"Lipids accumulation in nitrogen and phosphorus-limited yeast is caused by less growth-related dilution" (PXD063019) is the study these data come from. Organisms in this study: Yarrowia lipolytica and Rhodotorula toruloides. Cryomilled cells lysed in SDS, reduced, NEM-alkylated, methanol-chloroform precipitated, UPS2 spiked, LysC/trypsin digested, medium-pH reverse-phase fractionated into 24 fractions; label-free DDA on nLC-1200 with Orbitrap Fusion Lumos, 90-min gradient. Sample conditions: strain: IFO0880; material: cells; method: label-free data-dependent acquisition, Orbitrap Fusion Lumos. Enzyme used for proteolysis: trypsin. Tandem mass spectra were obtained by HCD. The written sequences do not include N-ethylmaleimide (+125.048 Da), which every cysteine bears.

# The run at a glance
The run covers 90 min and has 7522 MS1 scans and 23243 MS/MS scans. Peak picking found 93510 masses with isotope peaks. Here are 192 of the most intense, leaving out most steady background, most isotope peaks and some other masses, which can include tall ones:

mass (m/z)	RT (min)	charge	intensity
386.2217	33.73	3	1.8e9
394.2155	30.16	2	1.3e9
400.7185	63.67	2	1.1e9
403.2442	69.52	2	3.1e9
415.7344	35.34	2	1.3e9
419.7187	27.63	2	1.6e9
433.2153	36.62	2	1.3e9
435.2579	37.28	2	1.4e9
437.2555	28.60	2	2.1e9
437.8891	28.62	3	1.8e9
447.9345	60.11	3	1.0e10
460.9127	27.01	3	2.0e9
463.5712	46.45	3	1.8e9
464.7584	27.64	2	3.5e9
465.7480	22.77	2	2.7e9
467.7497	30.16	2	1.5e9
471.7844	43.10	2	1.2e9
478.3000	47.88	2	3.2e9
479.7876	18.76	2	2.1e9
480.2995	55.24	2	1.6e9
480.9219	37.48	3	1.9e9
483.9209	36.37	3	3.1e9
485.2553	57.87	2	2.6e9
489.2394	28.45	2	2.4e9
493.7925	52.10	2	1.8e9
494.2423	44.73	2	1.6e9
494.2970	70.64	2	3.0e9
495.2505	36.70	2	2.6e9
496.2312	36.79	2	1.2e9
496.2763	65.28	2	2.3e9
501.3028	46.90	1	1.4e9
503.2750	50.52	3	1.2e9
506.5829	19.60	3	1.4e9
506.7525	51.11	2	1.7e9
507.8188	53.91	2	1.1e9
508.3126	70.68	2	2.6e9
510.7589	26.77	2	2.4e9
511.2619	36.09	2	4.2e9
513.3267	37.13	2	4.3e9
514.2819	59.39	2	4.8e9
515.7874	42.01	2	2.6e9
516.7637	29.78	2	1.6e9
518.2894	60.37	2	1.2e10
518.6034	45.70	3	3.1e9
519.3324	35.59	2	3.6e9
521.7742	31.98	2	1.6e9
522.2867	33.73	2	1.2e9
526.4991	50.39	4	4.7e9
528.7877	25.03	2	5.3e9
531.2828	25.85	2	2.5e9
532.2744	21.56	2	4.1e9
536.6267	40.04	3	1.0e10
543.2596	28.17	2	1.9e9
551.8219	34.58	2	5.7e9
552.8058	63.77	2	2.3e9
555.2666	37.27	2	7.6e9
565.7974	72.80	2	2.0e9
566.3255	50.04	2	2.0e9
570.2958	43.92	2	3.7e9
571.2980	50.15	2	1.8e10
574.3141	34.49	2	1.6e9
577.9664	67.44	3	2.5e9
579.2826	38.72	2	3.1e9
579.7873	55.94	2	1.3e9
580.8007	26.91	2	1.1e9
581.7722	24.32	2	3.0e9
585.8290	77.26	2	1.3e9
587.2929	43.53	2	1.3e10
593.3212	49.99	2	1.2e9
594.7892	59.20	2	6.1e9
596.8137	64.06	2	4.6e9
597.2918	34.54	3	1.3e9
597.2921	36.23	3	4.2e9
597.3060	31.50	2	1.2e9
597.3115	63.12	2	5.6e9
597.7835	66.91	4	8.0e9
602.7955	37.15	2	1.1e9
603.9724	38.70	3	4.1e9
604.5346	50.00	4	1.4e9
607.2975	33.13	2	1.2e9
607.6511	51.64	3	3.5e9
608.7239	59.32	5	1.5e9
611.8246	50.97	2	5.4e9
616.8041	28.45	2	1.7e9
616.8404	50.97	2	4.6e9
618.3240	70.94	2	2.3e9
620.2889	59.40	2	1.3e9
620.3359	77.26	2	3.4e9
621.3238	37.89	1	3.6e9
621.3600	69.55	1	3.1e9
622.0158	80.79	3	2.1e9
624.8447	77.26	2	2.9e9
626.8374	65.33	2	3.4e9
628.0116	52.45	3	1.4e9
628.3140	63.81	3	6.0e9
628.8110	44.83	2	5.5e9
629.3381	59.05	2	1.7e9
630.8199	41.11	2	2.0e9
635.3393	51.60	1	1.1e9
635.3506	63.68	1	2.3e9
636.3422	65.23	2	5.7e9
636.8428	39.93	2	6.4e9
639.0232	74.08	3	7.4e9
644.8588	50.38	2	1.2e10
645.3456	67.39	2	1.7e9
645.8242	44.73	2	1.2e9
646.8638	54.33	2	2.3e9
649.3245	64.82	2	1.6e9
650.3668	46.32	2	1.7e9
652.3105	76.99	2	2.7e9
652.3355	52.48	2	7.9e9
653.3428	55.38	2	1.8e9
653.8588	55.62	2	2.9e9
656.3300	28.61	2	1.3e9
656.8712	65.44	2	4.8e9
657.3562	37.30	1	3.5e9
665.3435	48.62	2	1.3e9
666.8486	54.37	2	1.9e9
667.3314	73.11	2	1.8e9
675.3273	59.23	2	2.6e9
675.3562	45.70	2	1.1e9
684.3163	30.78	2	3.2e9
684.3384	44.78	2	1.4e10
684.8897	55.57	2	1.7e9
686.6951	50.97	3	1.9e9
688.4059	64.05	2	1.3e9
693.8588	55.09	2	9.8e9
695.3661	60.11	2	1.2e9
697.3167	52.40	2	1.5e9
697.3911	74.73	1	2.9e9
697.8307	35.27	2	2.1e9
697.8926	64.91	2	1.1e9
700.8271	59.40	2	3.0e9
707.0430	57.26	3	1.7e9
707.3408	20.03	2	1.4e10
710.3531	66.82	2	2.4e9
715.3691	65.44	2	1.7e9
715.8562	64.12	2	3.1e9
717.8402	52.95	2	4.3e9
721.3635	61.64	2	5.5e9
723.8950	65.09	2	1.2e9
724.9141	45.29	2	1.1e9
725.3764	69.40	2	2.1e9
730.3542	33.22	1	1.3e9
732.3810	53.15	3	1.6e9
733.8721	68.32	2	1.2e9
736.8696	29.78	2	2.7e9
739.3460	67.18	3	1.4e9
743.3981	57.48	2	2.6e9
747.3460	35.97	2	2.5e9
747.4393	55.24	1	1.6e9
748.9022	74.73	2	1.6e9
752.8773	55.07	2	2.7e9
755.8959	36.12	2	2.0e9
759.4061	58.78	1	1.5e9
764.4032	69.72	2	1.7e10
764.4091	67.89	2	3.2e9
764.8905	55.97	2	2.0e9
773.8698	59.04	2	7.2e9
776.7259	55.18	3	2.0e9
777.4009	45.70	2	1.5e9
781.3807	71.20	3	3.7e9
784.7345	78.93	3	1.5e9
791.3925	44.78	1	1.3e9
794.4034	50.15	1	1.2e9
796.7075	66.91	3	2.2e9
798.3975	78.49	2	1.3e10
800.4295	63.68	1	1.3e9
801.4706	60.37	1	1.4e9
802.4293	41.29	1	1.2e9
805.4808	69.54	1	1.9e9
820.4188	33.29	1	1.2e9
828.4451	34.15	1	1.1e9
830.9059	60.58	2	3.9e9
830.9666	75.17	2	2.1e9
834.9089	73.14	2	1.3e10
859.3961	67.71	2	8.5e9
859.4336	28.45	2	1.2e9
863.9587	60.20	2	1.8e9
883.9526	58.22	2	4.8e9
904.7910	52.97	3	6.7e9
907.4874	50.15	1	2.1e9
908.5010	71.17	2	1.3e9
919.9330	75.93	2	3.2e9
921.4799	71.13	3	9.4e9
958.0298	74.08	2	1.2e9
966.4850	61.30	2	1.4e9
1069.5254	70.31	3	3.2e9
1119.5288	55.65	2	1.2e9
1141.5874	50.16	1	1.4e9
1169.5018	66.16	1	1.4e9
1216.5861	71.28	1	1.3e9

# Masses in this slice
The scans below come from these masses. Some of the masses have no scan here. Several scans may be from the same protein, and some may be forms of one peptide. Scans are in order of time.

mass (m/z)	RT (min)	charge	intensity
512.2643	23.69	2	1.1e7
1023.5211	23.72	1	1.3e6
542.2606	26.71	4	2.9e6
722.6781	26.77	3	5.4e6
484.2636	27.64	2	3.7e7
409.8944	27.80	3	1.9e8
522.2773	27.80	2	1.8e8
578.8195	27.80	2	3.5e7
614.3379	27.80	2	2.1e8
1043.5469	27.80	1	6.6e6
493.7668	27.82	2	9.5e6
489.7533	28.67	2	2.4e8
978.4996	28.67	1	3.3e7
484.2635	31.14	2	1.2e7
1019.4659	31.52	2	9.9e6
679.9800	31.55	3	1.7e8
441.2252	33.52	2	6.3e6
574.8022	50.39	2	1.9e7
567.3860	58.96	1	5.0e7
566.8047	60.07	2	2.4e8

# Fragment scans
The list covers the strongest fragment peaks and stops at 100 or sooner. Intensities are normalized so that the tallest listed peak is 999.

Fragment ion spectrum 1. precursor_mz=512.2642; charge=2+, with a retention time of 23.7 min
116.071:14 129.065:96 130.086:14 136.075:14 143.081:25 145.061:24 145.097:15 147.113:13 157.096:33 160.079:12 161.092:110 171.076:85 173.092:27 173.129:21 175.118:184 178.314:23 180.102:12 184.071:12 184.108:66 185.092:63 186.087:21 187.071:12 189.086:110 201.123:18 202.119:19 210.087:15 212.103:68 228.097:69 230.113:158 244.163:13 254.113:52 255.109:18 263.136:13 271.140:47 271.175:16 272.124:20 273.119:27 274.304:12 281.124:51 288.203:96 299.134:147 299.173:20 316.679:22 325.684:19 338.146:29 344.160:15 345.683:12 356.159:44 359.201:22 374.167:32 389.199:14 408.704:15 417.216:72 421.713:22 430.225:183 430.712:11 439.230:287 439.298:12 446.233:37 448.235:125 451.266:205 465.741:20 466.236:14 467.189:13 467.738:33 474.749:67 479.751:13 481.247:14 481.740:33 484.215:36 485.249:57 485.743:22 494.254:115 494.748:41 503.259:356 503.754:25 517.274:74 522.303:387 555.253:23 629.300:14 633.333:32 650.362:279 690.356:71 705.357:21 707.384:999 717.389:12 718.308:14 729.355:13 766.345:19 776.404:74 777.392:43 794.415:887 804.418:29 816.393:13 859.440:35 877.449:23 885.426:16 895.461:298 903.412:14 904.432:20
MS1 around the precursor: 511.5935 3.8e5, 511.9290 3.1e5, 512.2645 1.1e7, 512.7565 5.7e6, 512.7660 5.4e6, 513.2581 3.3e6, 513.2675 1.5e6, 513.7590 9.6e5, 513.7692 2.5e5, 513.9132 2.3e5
Top candidate: GATSGQAYIR
ID confidence: confident, 99%
Could also be: none in contention
Annotation: 129.065 (b2) | 136.075 (immonium Y) | 145.061 (internal SG) | 145.097 (internal AT-CO) | 161.092 (internal TS-CO) | 171.076 (internal TS-H2O) | 173.092 (internal AT) | 175.118 (y1) | 186.087 (internal GQ) | 189.086 (internal TS) | 202.119 (a3) | 212.103 (b3-H2O) | 230.113 (b3) | 255.109 (internal SGQ-H2O) | 271.175 (y2-NH3) | 273.119 (internal SGQ) | 288.203 (y2) | 299.134 (b4-H2O) | 325.684 (y5++) | 345.683 (y6-NH3++) | 356.159 (b5-H2O) | 374.167 (b5) | 389.199 (y7-NH3++) | 439.230 (y8-H2O++) | 448.235 (y8++) | 451.266 (y3) | 474.749 (y9-H2O++) | 484.215 (b6-H2O) | 503.259 (p-H2O++) | 503.754 (p-NH3++) | 522.303 (y4) | 555.253 (b7-H2O) | 633.333 (y5-NH3) | 650.362 (y5) | 690.356 (y6-NH3) | 707.384 (y6) | 718.308 (b8-H2O) | 776.404 (y7-H2O) | 777.392 (y7-NH3) | 794.415 (y7) | 877.449 (y8-H2O) | 895.461 (y8)

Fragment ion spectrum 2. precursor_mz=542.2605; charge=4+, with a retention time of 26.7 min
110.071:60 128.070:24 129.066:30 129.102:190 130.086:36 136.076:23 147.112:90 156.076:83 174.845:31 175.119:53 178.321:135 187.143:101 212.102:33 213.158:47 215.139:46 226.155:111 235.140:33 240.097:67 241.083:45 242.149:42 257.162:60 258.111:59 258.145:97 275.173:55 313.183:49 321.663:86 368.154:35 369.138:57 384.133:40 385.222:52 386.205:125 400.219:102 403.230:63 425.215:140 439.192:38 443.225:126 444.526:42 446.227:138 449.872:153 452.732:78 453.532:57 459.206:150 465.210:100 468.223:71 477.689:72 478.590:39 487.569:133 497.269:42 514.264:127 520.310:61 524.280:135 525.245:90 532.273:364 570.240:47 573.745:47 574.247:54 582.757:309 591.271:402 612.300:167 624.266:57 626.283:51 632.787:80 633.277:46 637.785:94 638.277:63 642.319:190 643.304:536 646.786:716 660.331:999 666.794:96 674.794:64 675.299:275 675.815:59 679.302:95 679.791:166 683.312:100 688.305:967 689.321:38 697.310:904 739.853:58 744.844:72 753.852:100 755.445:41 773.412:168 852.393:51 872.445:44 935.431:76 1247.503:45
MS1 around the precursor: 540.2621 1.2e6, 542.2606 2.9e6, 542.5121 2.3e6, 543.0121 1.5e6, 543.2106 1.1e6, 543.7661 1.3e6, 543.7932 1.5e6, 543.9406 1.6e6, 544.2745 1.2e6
Top candidate: KPSSPDWHNDQTLQEQQK
ID confidence: confident, 99%
Could also be: none in contention
Annotation: 110.071 (immonium H) | 129.102 (y1-H2O) | 130.086 (y1-NH3) | 147.112 (y1) | 187.143 (internal TL-CO) | 215.139 (internal TL) | 226.155 (b2) | 242.149 (internal LQ) | 257.162 (y2-H2O) | 258.145 (y2-NH3) | 275.173 (y2) | 313.183 (b3) | 321.663 (y5-H2O++) | 385.222 (y3-H2O) | 386.205 (y3-NH3) | 400.219 (b4) | 403.230 (y3) | 465.210 (b12+++) | 468.223 (b8++) | 497.269 (b5) | 514.264 (y4-H2O) | 525.245 (b9++) | 532.273 (y4) | 573.745 (b10-H2O++) | 574.247 (b10-NH3++) | 582.757 (b10++) | 612.300 (b6) | 637.785 (b11-H2O++) | 638.277 (b11-NH3++) | 642.319 (y5-H2O) | 643.304 (y5-NH3) | 646.786 (b11++) | 660.331 (y5) | 675.815 (y11-H2O++) | 688.305 (b12-H2O++) | 697.310 (b12++) | 744.844 (b13-H2O++) | 753.852 (b13++) | 773.412 (y6) | 935.431 (b8)

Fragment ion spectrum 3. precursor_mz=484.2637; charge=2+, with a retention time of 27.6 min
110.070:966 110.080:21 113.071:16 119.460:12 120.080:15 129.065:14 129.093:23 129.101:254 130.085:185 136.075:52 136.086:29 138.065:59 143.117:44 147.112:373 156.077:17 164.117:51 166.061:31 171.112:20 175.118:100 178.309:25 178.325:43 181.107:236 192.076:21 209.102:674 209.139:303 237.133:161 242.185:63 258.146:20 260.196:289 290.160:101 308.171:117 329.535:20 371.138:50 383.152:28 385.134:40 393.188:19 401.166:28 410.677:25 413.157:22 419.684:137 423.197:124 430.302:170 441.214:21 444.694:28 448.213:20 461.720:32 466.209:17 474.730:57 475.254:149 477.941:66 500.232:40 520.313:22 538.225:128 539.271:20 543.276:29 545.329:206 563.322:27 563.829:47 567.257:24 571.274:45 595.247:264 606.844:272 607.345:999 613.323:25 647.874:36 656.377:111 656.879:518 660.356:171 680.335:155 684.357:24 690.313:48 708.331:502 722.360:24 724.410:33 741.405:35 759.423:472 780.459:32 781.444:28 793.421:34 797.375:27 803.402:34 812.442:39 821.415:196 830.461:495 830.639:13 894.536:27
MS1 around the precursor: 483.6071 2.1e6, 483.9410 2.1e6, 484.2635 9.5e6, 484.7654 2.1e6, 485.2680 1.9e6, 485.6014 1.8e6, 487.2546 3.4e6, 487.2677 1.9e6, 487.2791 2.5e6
Top candidate: HAVDN[Deamidated]GILK
ID confidence: confident, 99%
Could also be: none in contention
Annotation: 110.070 (immonium H) | 129.101 (y1-H2O) | 130.085 (y1-NH3) | 143.117 (internal AV-CO) | 147.112 (y1) | 171.112 (internal AV) | 181.107 (a2) | 209.102 (b2) | 242.185 (y2-H2O) | 260.196 (y2) | 290.160 (b3-H2O) | 308.171 (b3) | 401.166 (internal AVDN[Deamidated]) | 423.197 (b4) | 430.302 (y4) | 475.254 (p-H2O++) | 538.225 (b5) | 545.329 (y5) | 595.247 (b6) | 660.356 (y6) | 680.335 (a7) | 690.313 (b7-H2O) | 708.331 (b7) | 759.423 (y7) | 793.421 (a8) | 803.402 (b8-H2O) | 821.415 (b8) | 830.461 (y8)

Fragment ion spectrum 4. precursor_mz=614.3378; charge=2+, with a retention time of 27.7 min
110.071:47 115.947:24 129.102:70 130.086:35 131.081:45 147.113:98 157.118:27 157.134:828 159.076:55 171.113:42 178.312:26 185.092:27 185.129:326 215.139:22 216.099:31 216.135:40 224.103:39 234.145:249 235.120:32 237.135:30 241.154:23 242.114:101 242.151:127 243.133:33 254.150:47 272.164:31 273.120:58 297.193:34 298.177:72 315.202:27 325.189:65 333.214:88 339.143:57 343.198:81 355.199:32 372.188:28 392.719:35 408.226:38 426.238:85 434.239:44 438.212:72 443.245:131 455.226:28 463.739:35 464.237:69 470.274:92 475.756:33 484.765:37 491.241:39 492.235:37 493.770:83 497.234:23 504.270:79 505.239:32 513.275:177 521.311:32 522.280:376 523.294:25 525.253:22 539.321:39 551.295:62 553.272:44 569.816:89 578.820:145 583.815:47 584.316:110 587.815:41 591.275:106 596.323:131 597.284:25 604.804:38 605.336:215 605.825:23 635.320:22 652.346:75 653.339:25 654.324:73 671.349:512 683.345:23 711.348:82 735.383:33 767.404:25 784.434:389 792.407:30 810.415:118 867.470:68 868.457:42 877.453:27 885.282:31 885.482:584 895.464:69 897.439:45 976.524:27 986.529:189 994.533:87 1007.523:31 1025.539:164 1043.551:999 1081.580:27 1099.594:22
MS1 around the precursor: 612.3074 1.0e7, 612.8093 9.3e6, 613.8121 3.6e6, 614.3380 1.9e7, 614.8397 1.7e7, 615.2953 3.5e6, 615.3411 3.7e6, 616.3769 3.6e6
Top candidate: ALGTTLSNHVSK
ID confidence: confident, 99%
Could also be: none in contention
Annotation: 110.071 (immonium H) | 129.102 (y1-H2O) | 130.086 (y1-NH3) | 131.081 (internal GT-CO) | 147.113 (y1) | 157.134 (a2) | 159.076 (internal GT) | 171.113 (internal LG) | 185.129 (b2) | 215.139 (internal TL) | 216.135 (y2-H2O) | 234.145 (y2) | 237.135 (internal HV) | 242.151 (b3) | 315.202 (y3-H2O) | 325.189 (b4-H2O) | 333.214 (y3) | 339.143 (internal SNH) | 343.198 (b4) | 392.719 (y7++) | 426.238 (b5-H2O) | 434.239 (y8-H2O++) | 438.212 (internal SNHV) | 443.245 (y8++) | 470.274 (y4) | 484.765 (y9-H2O++) | 493.770 (y9++) | 513.275 (y10-H2O++) | 522.280 (y10++) | 539.321 (b6-H2O) | 569.816 (y11-H2O++) | 578.820 (y11++) | 584.316 (y5) | 605.336 (p-H2O++) | 605.825 (p-NH3++) | 653.339 (y6-H2O) | 654.324 (y6-NH3) | 671.349 (y6) | 767.404 (y7-NH3) | 784.434 (y7) | 867.470 (y8-H2O) | 868.457 (y8-NH3) | 877.453 (b9-H2O) | 885.482 (y8) | 895.464 (b9) | 976.524 (b10-H2O) | 986.529 (y9) | 994.533 (b10) | 1025.539 (y10-H2O) | 1043.551 (y10)

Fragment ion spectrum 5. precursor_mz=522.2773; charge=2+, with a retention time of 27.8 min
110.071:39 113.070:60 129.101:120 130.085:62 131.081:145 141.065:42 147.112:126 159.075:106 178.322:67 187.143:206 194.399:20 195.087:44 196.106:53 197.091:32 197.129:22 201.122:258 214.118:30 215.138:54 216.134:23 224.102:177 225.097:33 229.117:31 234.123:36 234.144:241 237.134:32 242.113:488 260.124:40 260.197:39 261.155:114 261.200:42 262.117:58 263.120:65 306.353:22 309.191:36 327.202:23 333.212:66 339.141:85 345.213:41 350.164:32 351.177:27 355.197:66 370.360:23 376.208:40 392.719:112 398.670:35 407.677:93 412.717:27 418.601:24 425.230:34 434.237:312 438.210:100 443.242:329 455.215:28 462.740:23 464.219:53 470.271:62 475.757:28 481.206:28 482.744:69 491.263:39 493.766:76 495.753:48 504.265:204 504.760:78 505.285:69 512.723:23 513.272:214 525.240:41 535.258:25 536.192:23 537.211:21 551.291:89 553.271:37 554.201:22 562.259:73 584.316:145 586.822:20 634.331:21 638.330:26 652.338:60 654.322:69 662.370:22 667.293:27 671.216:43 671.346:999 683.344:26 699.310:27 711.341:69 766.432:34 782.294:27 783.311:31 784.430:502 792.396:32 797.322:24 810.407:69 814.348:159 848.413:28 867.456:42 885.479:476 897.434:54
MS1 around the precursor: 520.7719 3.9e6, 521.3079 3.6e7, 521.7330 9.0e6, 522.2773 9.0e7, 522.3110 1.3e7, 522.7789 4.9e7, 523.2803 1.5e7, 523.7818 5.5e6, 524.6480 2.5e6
Relative to scan 4, this peptide measures about 184.12 Da lighter. The two peak together, so the shorter may have broken off the longer in the ion source. Shared peaks include scan 4's y4, y5, y6, y7, y7++, y8, y8++ and y9++. Shifted by that mass: scan 4's b4 to 159.075 (b2 here), b9 to 711.341 (b7 here), b10 to 810.407 (b8 here).
Top candidate: GTTLSNHVSK
ID confidence: confident, 99%
Could also be: none in contention
Annotation: 110.071 (immonium H) | 129.101 (y1-H2O) | 130.085 (y1-NH3) | 131.081 (a2) | 141.065 (b2-H2O) | 147.112 (y1) | 159.075 (b2) | 187.143 (internal TL-CO) | 197.129 (internal TL-H2O) | 201.122 (internal LS) | 215.138 (internal TL) | 216.134 (y2-H2O) | 234.144 (y2) | 237.134 (internal HV) | 242.113 (b3-H2O) | 260.124 (b3) | 333.212 (y3) | 339.141 (internal SNH) | 351.177 (internal NHV) | 355.197 (b4-H2O) | 392.719 (y7++) | 434.237 (y8-H2O++) | 438.210 (internal SNHV) | 443.242 (y8++) | 470.271 (y4) | 493.766 (y9++) | 513.272 (p-H2O++) | 584.316 (y5) | 654.322 (y6-NH3) | 671.346 (y6) | 683.344 (a7) | 711.341 (b7) | 784.430 (y7) | 792.396 (b8-H2O) | 810.407 (b8) | 867.456 (y8-H2O) | 885.479 (y8) | 897.434 (b9)

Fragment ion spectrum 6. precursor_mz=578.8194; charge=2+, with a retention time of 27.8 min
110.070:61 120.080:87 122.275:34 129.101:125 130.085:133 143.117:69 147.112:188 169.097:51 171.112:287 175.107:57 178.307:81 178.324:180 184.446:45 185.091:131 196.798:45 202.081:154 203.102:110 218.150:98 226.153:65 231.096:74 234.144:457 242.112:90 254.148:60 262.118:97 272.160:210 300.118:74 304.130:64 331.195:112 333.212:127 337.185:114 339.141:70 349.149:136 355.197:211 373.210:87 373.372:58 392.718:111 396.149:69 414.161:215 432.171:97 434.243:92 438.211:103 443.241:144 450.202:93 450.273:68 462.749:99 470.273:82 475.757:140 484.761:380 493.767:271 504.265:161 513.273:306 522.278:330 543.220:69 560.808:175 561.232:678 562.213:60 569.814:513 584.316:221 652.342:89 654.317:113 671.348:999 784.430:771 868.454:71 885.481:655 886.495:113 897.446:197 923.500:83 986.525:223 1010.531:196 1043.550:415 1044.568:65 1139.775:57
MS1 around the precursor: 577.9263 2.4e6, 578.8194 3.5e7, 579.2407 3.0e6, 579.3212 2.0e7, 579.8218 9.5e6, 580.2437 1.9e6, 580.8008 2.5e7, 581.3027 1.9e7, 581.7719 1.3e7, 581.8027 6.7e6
Compared with scan 4, this peptide measures about 71.04 Da lighter. The two peak together, so the shorter may have broken off the longer in the ion source. Shared peaks include scan 4's y7, y7++, y8, y8++, y9, y9++, y10 and y10++. Moved by the same mass: that scan's b3 to 171.112 (b2 here), b4 to 272.160 (b3 here), b10 to 923.500 (b9 here).
Top candidate: LGTTLSNHVSK
ID confidence: confident, 99%
Could also be: none in contention
Annotation: 110.070 (immonium H) | 129.101 (y1-H2O) | 130.085 (y1-NH3) | 143.117 (a2) | 147.112 (y1) | 171.112 (b2) | 175.107 (internal TT-CO) | 185.091 (internal TT-H2O) | 202.081 (internal SN) | 203.102 (internal TT) | 234.144 (y2) | 254.148 (b3-H2O) | 272.160 (b3) | 333.212 (y3) | 339.141 (internal SNH) | 355.197 (b4-H2O) | 373.210 (b4) | 392.718 (y7++) | 434.243 (y8-H2O++) | 438.211 (internal SNHV) | 443.241 (y8++) | 470.273 (y4) | 484.761 (y9-H2O++) | 493.767 (y9++) | 513.273 (y10-H2O++) | 522.278 (y10++) | 569.814 (p-H2O++) | 584.316 (y5) | 654.317 (y6-NH3) | 671.348 (y6) | 784.430 (y7) | 868.454 (y8-NH3) | 885.481 (y8) | 923.500 (b9) | 986.525 (y9) | 1010.531 (b10) | 1043.550 (y10)

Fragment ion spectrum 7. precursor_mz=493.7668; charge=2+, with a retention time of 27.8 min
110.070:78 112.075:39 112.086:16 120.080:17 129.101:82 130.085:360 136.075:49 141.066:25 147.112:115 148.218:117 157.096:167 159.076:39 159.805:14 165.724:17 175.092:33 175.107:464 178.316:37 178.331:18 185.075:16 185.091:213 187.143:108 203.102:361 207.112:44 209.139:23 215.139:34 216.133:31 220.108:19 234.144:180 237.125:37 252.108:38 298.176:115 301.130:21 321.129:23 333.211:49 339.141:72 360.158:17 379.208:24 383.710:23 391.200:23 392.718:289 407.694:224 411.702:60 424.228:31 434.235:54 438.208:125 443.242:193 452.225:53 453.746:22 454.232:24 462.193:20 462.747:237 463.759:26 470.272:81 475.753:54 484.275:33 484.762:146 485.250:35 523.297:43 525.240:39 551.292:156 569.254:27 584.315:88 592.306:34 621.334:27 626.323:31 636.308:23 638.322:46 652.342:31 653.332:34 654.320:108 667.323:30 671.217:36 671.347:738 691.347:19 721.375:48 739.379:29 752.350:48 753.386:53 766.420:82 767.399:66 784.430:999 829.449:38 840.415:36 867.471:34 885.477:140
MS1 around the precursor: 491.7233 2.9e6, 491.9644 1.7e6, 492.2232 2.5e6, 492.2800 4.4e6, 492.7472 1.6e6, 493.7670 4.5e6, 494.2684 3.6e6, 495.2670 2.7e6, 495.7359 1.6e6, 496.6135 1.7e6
Compared with scan 5, this peptide measures about 57.02 Da lighter. The two peak together, so the shorter may have broken off the longer in the ion source. The peaks in common include that scan's y3, y4, y5, y6, y7, y7++, y8 and y8++. Moved by the same mass: scan 5's b3 to 203.102 (b2 here), b7 to 654.320 (b6 here), b8 to 753.386 (b7 here), b9 to 840.415 (b8 here).
Top candidate: TTLSNHVSK
ID confidence: confident, 99%
Could also be: none in contention
Annotation: 110.070 (immonium H) | 129.101 (y1-H2O) | 130.085 (y1-NH3) | 147.112 (y1) | 175.107 (a2) | 185.091 (b2-H2O) | 187.143 (internal TL-CO) | 203.102 (b2) | 215.139 (internal TL) | 216.133 (y2-H2O) | 234.144 (y2) | 252.108 (internal NH) | 298.176 (b3-H2O) | 321.129 (internal SNH-H2O) | 333.211 (y3) | 339.141 (internal SNH) | 383.710 (y7-H2O++) | 392.718 (y7++) | 434.235 (y8-H2O++) | 438.208 (internal SNHV) | 443.242 (y8++) | 452.225 (internal LSNH) | 470.272 (y4) | 484.762 (p-H2O++) | 485.250 (p-NH3++) | 584.315 (y5) | 626.323 (a6) | 636.308 (b6-H2O) | 653.332 (y6-H2O) | 654.320 (b6) | 671.347 (y6) | 753.386 (b7) | 766.420 (y7-H2O) | 767.399 (y7-NH3) | 784.430 (y7) | 840.415 (b8) | 867.471 (y8-H2O) | 885.477 (y8)

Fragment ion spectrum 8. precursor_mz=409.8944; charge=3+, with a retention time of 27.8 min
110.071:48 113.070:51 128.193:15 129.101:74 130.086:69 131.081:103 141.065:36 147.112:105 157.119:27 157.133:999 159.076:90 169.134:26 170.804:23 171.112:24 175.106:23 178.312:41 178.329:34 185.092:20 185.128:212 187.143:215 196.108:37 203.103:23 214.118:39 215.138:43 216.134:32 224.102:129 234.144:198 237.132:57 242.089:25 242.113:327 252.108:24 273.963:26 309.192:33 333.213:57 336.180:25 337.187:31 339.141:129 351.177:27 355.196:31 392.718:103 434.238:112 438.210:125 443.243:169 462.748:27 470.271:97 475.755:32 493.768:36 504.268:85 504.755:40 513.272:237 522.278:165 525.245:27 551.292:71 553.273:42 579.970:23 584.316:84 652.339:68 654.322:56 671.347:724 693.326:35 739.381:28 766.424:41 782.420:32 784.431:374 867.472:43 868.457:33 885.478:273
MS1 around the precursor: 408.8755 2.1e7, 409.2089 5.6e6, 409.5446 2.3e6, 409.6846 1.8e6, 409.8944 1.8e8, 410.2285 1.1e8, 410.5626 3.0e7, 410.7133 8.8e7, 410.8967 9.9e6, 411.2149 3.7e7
The same neutral mass as scan 4, at another charge and at about the same time. Shared peaks include that scan's y5, y6, y7, y7++, y8, y8++, y9++ and y10++.
Top candidate: ALGTTLSNHVSK
ID confidence: confident, 99%
Could also be: none in contention
Annotation: 110.071 (immonium H) | 129.101 (y1-H2O) | 130.086 (y1-NH3) | 131.081 (internal GT-CO) | 141.065 (internal GT-H2O) | 147.112 (y1) | 157.133 (a2) | 159.076 (internal GT) | 171.112 (internal LG) | 175.106 (internal TT-CO) | 185.092 (internal TT-H2O) | 185.128 (b2) | 187.143 (internal TL-CO) | 203.103 (internal TT) | 215.138 (internal TL) | 216.134 (y2-H2O) | 234.144 (y2) | 237.132 (internal HV) | 252.108 (internal NH) | 333.213 (y3) | 336.180 (y6++) | 339.141 (internal SNH) | 351.177 (internal NHV) | 392.718 (y7++) | 434.238 (y8-H2O++) | 438.210 (internal SNHV) | 443.243 (y8++) | 470.271 (y4) | 493.768 (y9++) | 513.272 (y10-H2O++) | 522.278 (y10++) | 584.316 (y5) | 654.322 (y6-NH3) | 671.347 (y6) | 766.424 (y7-H2O) | 784.431 (y7) | 867.472 (y8-H2O) | 868.457 (y8-NH3) | 885.478 (y8)

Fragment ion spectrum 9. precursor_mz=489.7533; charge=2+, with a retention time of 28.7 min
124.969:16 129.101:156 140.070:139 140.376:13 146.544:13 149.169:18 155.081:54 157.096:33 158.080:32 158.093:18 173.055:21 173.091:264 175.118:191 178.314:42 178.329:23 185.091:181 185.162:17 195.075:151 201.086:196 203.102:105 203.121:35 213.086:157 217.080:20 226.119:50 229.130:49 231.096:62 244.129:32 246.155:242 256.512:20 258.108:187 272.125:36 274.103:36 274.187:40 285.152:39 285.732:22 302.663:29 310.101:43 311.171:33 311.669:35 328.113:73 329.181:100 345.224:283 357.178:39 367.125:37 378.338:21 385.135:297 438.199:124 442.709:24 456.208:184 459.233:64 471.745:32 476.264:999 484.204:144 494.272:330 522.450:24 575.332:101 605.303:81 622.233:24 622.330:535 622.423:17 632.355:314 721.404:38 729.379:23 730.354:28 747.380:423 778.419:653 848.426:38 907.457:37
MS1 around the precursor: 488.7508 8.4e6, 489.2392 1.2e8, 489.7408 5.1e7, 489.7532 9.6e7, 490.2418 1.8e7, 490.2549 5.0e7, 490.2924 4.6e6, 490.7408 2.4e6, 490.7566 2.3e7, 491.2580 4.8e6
Top candidate: AEGVQGYVR
ID confidence: confident, 99%
Could also be: none in contention
Annotation: 158.093 (y1-NH3) | 173.091 (a2) | 175.118 (y1) | 201.086 (b2) | 258.108 (b3) | 274.187 (y2) | 311.669 (y5++) | 329.181 (a4) | 357.178 (b4) | 494.272 (y4) | 605.303 (y5-NH3) | 622.330 (y5) | 721.404 (y6) | 778.419 (y7) | 907.457 (y8)
Likely interfering peptide: ETDGVMVAR/2 at m/z 489.24, with 231.096 (b2) | 246.155 (y2) | 345.224 (y3) | 476.264 (y4) | 575.332 (y5) | 632.355 (y6) | 747.380 (y7) | 848.426 (y8)

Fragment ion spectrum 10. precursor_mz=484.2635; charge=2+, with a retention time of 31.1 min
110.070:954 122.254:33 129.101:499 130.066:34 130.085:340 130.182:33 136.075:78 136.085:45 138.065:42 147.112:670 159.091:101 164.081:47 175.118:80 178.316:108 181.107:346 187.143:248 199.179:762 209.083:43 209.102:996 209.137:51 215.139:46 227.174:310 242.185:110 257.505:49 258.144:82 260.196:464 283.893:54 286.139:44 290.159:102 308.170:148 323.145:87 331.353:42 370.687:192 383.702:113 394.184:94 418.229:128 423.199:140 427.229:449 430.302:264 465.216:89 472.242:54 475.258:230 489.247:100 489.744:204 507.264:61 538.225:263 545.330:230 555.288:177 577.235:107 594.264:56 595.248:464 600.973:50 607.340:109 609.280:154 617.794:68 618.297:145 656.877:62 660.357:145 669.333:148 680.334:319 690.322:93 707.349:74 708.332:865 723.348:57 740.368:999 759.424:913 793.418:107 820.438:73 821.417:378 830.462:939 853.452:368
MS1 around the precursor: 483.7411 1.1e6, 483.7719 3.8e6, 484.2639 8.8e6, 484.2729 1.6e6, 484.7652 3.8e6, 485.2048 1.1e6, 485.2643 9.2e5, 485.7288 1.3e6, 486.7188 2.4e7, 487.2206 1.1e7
The same precursor as scan 3, but 4 min later. Shared peaks include that scan's b8, y1, y2, y4, y5, y6, y7 and y8.
Top candidate: HAVDN[Deamidated]GILK
ID confidence: confident, 99%
Could also be: none in contention
Annotation: 110.070 (immonium H) | 129.101 (y1-H2O) | 130.085 (y1-NH3) | 147.112 (y1) | 181.107 (a2) | 199.179 (internal IL-CO) | 209.102 (b2) | 227.174 (internal IL) | 242.185 (y2-H2O) | 260.196 (y2) | 286.139 (internal AVD) | 290.159 (b3-H2O) | 308.170 (b3) | 423.199 (b4) | 430.302 (y4) | 475.258 (p-H2O++) | 538.225 (b5) | 545.330 (y5) | 577.235 (b6-H2O) | 595.248 (b6) | 660.357 (y6) | 680.334 (a7) | 690.322 (b7-H2O) | 708.332 (b7) | 759.424 (y7) | 793.418 (a8) | 821.417 (b8) | 830.462 (y8)

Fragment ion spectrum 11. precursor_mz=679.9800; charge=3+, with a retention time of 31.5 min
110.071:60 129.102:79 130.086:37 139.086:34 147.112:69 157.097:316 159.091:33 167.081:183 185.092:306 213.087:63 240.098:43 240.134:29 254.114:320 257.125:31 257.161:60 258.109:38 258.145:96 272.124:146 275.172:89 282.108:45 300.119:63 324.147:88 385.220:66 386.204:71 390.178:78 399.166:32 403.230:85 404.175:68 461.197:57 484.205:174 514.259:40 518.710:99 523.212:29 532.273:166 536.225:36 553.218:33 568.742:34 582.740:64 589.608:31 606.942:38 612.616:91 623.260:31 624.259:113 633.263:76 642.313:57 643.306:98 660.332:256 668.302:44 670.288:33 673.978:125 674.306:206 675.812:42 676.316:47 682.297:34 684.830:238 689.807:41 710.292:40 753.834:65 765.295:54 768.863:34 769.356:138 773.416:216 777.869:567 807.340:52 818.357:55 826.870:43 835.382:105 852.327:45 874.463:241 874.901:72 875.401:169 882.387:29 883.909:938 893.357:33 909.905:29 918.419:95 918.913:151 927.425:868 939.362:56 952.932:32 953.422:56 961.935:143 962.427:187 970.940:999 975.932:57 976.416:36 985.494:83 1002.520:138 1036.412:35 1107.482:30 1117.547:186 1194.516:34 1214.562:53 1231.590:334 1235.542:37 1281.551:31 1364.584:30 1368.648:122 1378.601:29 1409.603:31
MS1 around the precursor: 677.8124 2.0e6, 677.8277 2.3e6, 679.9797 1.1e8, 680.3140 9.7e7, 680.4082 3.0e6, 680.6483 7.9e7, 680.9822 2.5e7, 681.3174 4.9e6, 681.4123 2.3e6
Against scan 2, this peptide measures about 128.09 Da lighter. The peaks in common include scan 2's y1, y2, y3, y4, y5 and y6. Shifted by that mass, divided by the ion's charge: that scan's b3 to 185.092 (b2 here), b4 to 272.124 (b3 here), b6 to 484.205 (b5 here), b8 to 807.340 (b7 here), b8++ to 404.175 (b7++ here).
Top candidate: PSSPDWHNDQTLQEQQK
ID confidence: confident, 99%
Could also be: none in contention
Annotation: 110.071 (immonium H) | 129.102 (y1-H2O) | 130.086 (y1-NH3) | 147.112 (y1) | 157.097 (a2) | 159.091 (immonium W) | 167.081 (b2-H2O) | 185.092 (b2) | 213.087 (internal PD) | 240.098 (internal QE-H2O) | 254.114 (b3-H2O) | 257.125 (internal QQ) | 257.161 (y2-H2O) | 258.109 (internal QE) | 258.145 (y2-NH3) | 272.124 (b3) | 275.172 (y2) | 282.108 (internal SPD-H2O) | 300.119 (internal SPD) | 324.147 (internal WH) | 385.220 (y3-H2O) | 386.204 (y3-NH3) | 399.166 (internal PDW) | 403.230 (y3) | 404.175 (b7++) | 461.197 (b8++) | 484.205 (b5) | 514.259 (y4-H2O) | 518.710 (b9++) | 532.273 (y4) | 536.225 (internal PDWH) | 553.218 (internal DWHN) | 582.740 (b10++) | 589.608 (y14+++) | 624.259 (b11-H2O++) | 633.263 (b11++) | 643.306 (y5-NH3) | 660.332 (y5) | 670.288 (b6) | 673.978 (p-H2O+++) | 674.306 (p-NH3+++) | 676.316 (y11-NH3++) | 684.830 (y11++) | 689.807 (b12++) | 753.834 (b13++) | 765.295 (internal PDWHND) | 768.863 (y12-H2O++) | 769.356 (y12-NH3++) | 773.416 (y6) | 777.869 (y12++) | 807.340 (b7) | 818.357 (b14++) | 826.870 (y13-NH3++) | 835.382 (y13++) | 874.463 (y7) | 874.901 (y14-H2O++) | 875.401 (y14-NH3++) | 882.387 (b15++) | 883.909 (y14++) | 918.419 (y15-H2O++) | 918.913 (y15-NH3++) | 927.425 (y15++) | 961.935 (y16-H2O++) | 962.427 (y16-NH3++) | 970.940 (y16++) | 985.494 (y8-NH3) | 1002.520 (y8) | 1036.412 (b9) | 1117.547 (y9) | 1214.562 (y10-NH3) | 1231.590 (y10) | 1368.648 (y11) | 1378.601 (b12)

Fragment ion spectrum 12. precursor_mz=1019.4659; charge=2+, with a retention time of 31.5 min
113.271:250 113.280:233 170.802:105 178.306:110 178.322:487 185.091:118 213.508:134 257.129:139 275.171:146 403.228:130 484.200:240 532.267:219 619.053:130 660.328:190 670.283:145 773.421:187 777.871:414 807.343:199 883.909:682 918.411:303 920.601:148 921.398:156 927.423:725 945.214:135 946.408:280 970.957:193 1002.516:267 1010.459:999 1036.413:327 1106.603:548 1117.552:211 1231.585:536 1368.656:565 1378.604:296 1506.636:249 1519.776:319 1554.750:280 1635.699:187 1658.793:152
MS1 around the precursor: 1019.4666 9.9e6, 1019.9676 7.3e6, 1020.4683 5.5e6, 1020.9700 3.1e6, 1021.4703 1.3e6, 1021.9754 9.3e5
The same neutral mass as scan 11, at another charge and at about the same time. Shared peaks include that scan's y8, y9, y10, y11, y12++, y14++, y15++ and y16++.
Top candidate: PSSPDWHNDQTLQEQQK
ID confidence: confident, 99%
Could also be: none in contention
Annotation: 185.091 (b2) | 275.171 (y2) | 403.228 (y3) | 484.200 (b5) | 532.267 (y4) | 660.328 (y5) | 670.283 (b6) | 773.421 (y6) | 777.871 (y12++) | 807.343 (b7) | 883.909 (y14++) | 918.411 (y15-H2O++) | 921.398 (b8) | 927.423 (y15++) | 946.408 (b16++) | 970.957 (y16++) | 1002.516 (y8) | 1010.459 (p-H2O++) | 1036.413 (b9) | 1117.552 (y9) | 1231.585 (y10) | 1368.656 (y11) | 1378.604 (b12) | 1506.636 (b13) | 1554.750 (y12) | 1635.699 (b14)

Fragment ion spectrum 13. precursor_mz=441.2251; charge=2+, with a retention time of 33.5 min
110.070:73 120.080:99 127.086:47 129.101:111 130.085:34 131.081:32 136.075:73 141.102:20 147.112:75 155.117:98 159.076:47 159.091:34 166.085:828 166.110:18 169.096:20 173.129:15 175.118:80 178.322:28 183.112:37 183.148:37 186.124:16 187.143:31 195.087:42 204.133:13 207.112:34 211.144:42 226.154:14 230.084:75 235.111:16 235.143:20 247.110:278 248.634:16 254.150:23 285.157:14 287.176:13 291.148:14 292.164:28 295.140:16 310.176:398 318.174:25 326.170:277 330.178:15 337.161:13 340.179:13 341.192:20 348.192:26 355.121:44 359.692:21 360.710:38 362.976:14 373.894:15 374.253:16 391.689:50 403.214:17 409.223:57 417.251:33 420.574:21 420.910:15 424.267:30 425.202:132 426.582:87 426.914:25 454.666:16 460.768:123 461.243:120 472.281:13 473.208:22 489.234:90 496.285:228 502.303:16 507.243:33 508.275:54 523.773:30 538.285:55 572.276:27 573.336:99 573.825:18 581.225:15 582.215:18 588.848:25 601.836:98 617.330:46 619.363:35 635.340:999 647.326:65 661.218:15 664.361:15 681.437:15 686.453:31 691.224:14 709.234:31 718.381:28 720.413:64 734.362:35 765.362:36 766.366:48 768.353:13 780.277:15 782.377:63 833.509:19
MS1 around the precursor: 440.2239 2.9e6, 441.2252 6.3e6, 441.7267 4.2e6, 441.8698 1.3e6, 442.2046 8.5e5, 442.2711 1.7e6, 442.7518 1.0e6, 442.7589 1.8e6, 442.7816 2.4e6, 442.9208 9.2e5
Top candidate: VM[Oxidation]PLDYK
ID confidence: confident, 99%
Could also be: none in contention
Annotation: 129.101 (y1-H2O) | 130.085 (y1-NH3) | 136.075 (immonium Y) | 147.112 (y1) | 183.112 (b2-CH4SO) | 247.110 (b2) | 292.164 (y2-H2O) | 310.176 (y2) | 318.174 (y5++) | 326.170 (internal PLD) | 359.692 (y6-CH4SO++) | 391.689 (y6++) | 409.223 (p-CH4SO++) | 425.202 (y3) | 473.208 (internal M[Oxidation]PLD) | 489.234 (internal PLDY) | 508.275 (b5-CH4SO) | 538.285 (y4) | 572.276 (b5) | 617.330 (y5-H2O) | 635.340 (y5) | 718.381 (y6-CH4SO) | 782.377 (y6)

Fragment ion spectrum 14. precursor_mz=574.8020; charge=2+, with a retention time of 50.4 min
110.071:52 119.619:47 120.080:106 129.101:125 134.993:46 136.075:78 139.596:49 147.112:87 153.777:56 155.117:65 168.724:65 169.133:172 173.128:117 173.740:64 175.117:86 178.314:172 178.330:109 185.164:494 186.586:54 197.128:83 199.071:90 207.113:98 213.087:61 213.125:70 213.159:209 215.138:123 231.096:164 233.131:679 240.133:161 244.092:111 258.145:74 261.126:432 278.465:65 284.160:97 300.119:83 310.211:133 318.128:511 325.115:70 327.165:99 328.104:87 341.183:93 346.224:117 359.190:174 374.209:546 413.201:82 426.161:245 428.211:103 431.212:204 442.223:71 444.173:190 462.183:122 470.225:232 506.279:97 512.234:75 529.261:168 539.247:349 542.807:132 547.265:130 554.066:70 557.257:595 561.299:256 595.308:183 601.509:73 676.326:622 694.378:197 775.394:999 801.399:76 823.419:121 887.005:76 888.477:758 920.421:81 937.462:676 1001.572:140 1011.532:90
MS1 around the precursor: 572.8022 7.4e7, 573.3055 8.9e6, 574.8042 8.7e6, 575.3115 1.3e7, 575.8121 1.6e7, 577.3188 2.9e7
Top candidate: M[Oxidation]LLVDTVEGR
ID confidence: confident, 99%
Could also be: none in contention
Annotation: 175.117 (y1) | 197.128 (b2-CH4SO) | 233.131 (a2) | 261.126 (b2) | 310.211 (b3-CH4SO) | 374.209 (b3) | 542.807 (p-CH4SO++) | 561.299 (y5) | 676.326 (y6) | 775.394 (y7) | 888.477 (y8)

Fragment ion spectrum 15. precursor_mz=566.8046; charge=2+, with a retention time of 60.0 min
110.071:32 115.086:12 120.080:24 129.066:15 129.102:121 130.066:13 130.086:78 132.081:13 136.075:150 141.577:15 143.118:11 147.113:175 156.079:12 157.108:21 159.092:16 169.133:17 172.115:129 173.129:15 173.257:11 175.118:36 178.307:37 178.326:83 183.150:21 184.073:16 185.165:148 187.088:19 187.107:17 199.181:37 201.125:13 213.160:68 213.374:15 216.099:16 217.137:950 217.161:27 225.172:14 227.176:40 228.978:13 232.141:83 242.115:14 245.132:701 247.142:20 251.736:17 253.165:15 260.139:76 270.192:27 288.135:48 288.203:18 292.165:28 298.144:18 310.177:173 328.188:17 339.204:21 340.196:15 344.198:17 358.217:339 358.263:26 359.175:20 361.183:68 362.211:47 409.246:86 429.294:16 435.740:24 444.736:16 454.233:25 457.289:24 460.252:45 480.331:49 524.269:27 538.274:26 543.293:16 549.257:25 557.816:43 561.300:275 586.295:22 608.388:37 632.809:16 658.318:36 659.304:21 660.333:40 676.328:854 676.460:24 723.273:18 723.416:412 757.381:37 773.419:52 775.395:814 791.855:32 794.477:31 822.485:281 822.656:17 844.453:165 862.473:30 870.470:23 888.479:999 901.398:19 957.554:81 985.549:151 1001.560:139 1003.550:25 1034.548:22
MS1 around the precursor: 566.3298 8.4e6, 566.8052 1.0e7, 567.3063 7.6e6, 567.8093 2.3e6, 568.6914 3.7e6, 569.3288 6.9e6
Compared with scan 14, this peptide measures about 15.99 Da lighter. Recurring here: that scan's y1, y5, y6, y7 and y8. Shifted by that mass: that scan's b2 to 245.132, b3 to 358.217.
Top candidate: MLLVDTVEGR
ID confidence: confident, 99%
Could also be: none in contention
Annotation: 157.108 (y1-H2O) | 173.129 (internal TV-CO) | 175.118 (y1) | 185.165 (internal LV-CO) | 199.181 (internal LL-CO) | 201.125 (internal TV) | 213.160 (internal LV) | 217.137 (a2) | 227.176 (internal LL) | 232.141 (y2) | 245.132 (b2) | 328.188 (internal LVD) | 358.217 (b3) | 361.183 (y3) | 435.740 (y8-H2O++) | 457.289 (b4) | 460.252 (y4) | 543.293 (y5-H2O) | 561.300 (y5) | 658.318 (y6-H2O) | 659.304 (y6-NH3) | 676.328 (y6) | 757.381 (y7-H2O) | 775.395 (y7) | 870.470 (y8-H2O) | 888.479 (y8) | 1001.560 (y9)

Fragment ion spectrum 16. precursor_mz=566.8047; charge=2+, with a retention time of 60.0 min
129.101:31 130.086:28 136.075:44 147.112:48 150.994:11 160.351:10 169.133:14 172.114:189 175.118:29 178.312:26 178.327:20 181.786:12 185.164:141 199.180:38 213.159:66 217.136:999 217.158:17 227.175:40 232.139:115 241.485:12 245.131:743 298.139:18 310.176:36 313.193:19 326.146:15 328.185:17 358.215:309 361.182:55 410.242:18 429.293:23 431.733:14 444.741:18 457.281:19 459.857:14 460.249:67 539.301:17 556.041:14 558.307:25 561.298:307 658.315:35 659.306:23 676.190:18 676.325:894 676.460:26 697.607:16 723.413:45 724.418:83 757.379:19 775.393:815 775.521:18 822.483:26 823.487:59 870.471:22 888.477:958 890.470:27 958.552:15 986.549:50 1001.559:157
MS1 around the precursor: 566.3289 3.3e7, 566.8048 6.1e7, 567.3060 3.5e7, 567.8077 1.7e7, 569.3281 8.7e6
Same precursor as scan 15 and at about the same time. The peaks in common include scan 15's y2, y3, y4, y5, y6, y7, y8 and y9.
Top candidate: MLLVDTVEGR
ID confidence: confident, 99%
Could also be: none in contention
Annotation: 175.118 (y1) | 185.164 (internal LV-CO) | 199.180 (internal LL-CO) | 213.159 (internal LV) | 217.136 (a2) | 227.175 (internal LL) | 232.139 (y2) | 245.131 (b2) | 328.185 (internal LVD) | 358.215 (b3) | 361.182 (y3) | 444.741 (y8++) | 457.281 (b4) | 460.249 (y4) | 561.298 (y5) | 658.315 (y6-H2O) | 676.325 (y6) | 757.379 (y7-H2O) | 775.393 (y7) | 870.471 (y8-H2O) | 888.477 (y8) | 1001.559 (y9)

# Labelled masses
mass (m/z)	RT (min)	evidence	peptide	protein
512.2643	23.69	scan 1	GATSGQAYIR	Glutamate synthase [NADH] (A0A0K3CF34)
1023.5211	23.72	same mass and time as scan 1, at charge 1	GATSGQAYIR	Glutamate synthase [NADH] (A0A0K3CF34)
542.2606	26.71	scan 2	KPSSPDWHNDQTLQEQQK	Glutamate synthase [NADH] (A0A0K3CF34)
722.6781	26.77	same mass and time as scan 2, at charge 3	KPSSPDWHNDQTLQEQQK	Glutamate synthase [NADH] (A0A0K3CF34)
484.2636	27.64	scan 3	HAVDN[Deamidated]GILK	Glutamate synthase [NADH] (A0A0K3CF34)
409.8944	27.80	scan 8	ALGTTLSNHVSK	Glutamate synthase [NADH] (A0A0K3CF34)
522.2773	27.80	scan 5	GTTLSNHVSK	Glutamate synthase [NADH] (A0A0K3CF34)
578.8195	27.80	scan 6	LGTTLSNHVSK	Glutamate synthase [NADH] (A0A0K3CF34)
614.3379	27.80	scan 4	ALGTTLSNHVSK	Glutamate synthase [NADH] (A0A0K3CF34)
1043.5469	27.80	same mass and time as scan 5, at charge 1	GTTLSNHVSK	Glutamate synthase [NADH] (A0A0K3CF34)
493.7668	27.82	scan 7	TTLSNHVSK	Glutamate synthase [NADH] (A0A0K3CF34)
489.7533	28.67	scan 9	AEGVQGYVR	Glutamate synthase [NADH] (A0A0K3CF34)
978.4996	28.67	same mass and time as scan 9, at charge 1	AEGVQGYVR	Glutamate synthase [NADH] (A0A0K3CF34)
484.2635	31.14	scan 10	HAVDN[Deamidated]GILK	Glutamate synthase [NADH] (A0A0K3CF34)
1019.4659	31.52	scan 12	PSSPDWHNDQTLQEQQK	Glutamate synthase [NADH] (A0A0K3CF34)
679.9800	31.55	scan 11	PSSPDWHNDQTLQEQQK	Glutamate synthase [NADH] (A0A0K3CF34)
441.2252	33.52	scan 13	VM[Oxidation]PLDYK	Glutamate synthase [NADH] (A0A0K3CF34)
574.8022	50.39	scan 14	M[Oxidation]LLVDTVEGR	Glutamate synthase [NADH] (A0A0K3CF34)
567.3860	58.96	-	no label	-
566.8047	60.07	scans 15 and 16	MLLVDTVEGR	Glutamate synthase [NADH] (A0A0K3CF34)

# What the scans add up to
- Scans 1, 2, 3, 4, 5, 6, 7, 8, 9, 10, 11, 12, 13, 14, 15 and 16: 11 peptides of Glutamate synthase [NADH] (FGENESH: predicted gene_8.25, A0A0K3CF34). These scans cover residues 160-177, 487-496, 682-690, 805-813, 1357-1368, 1451-1460 and 1578-1584 of its 2169 residues.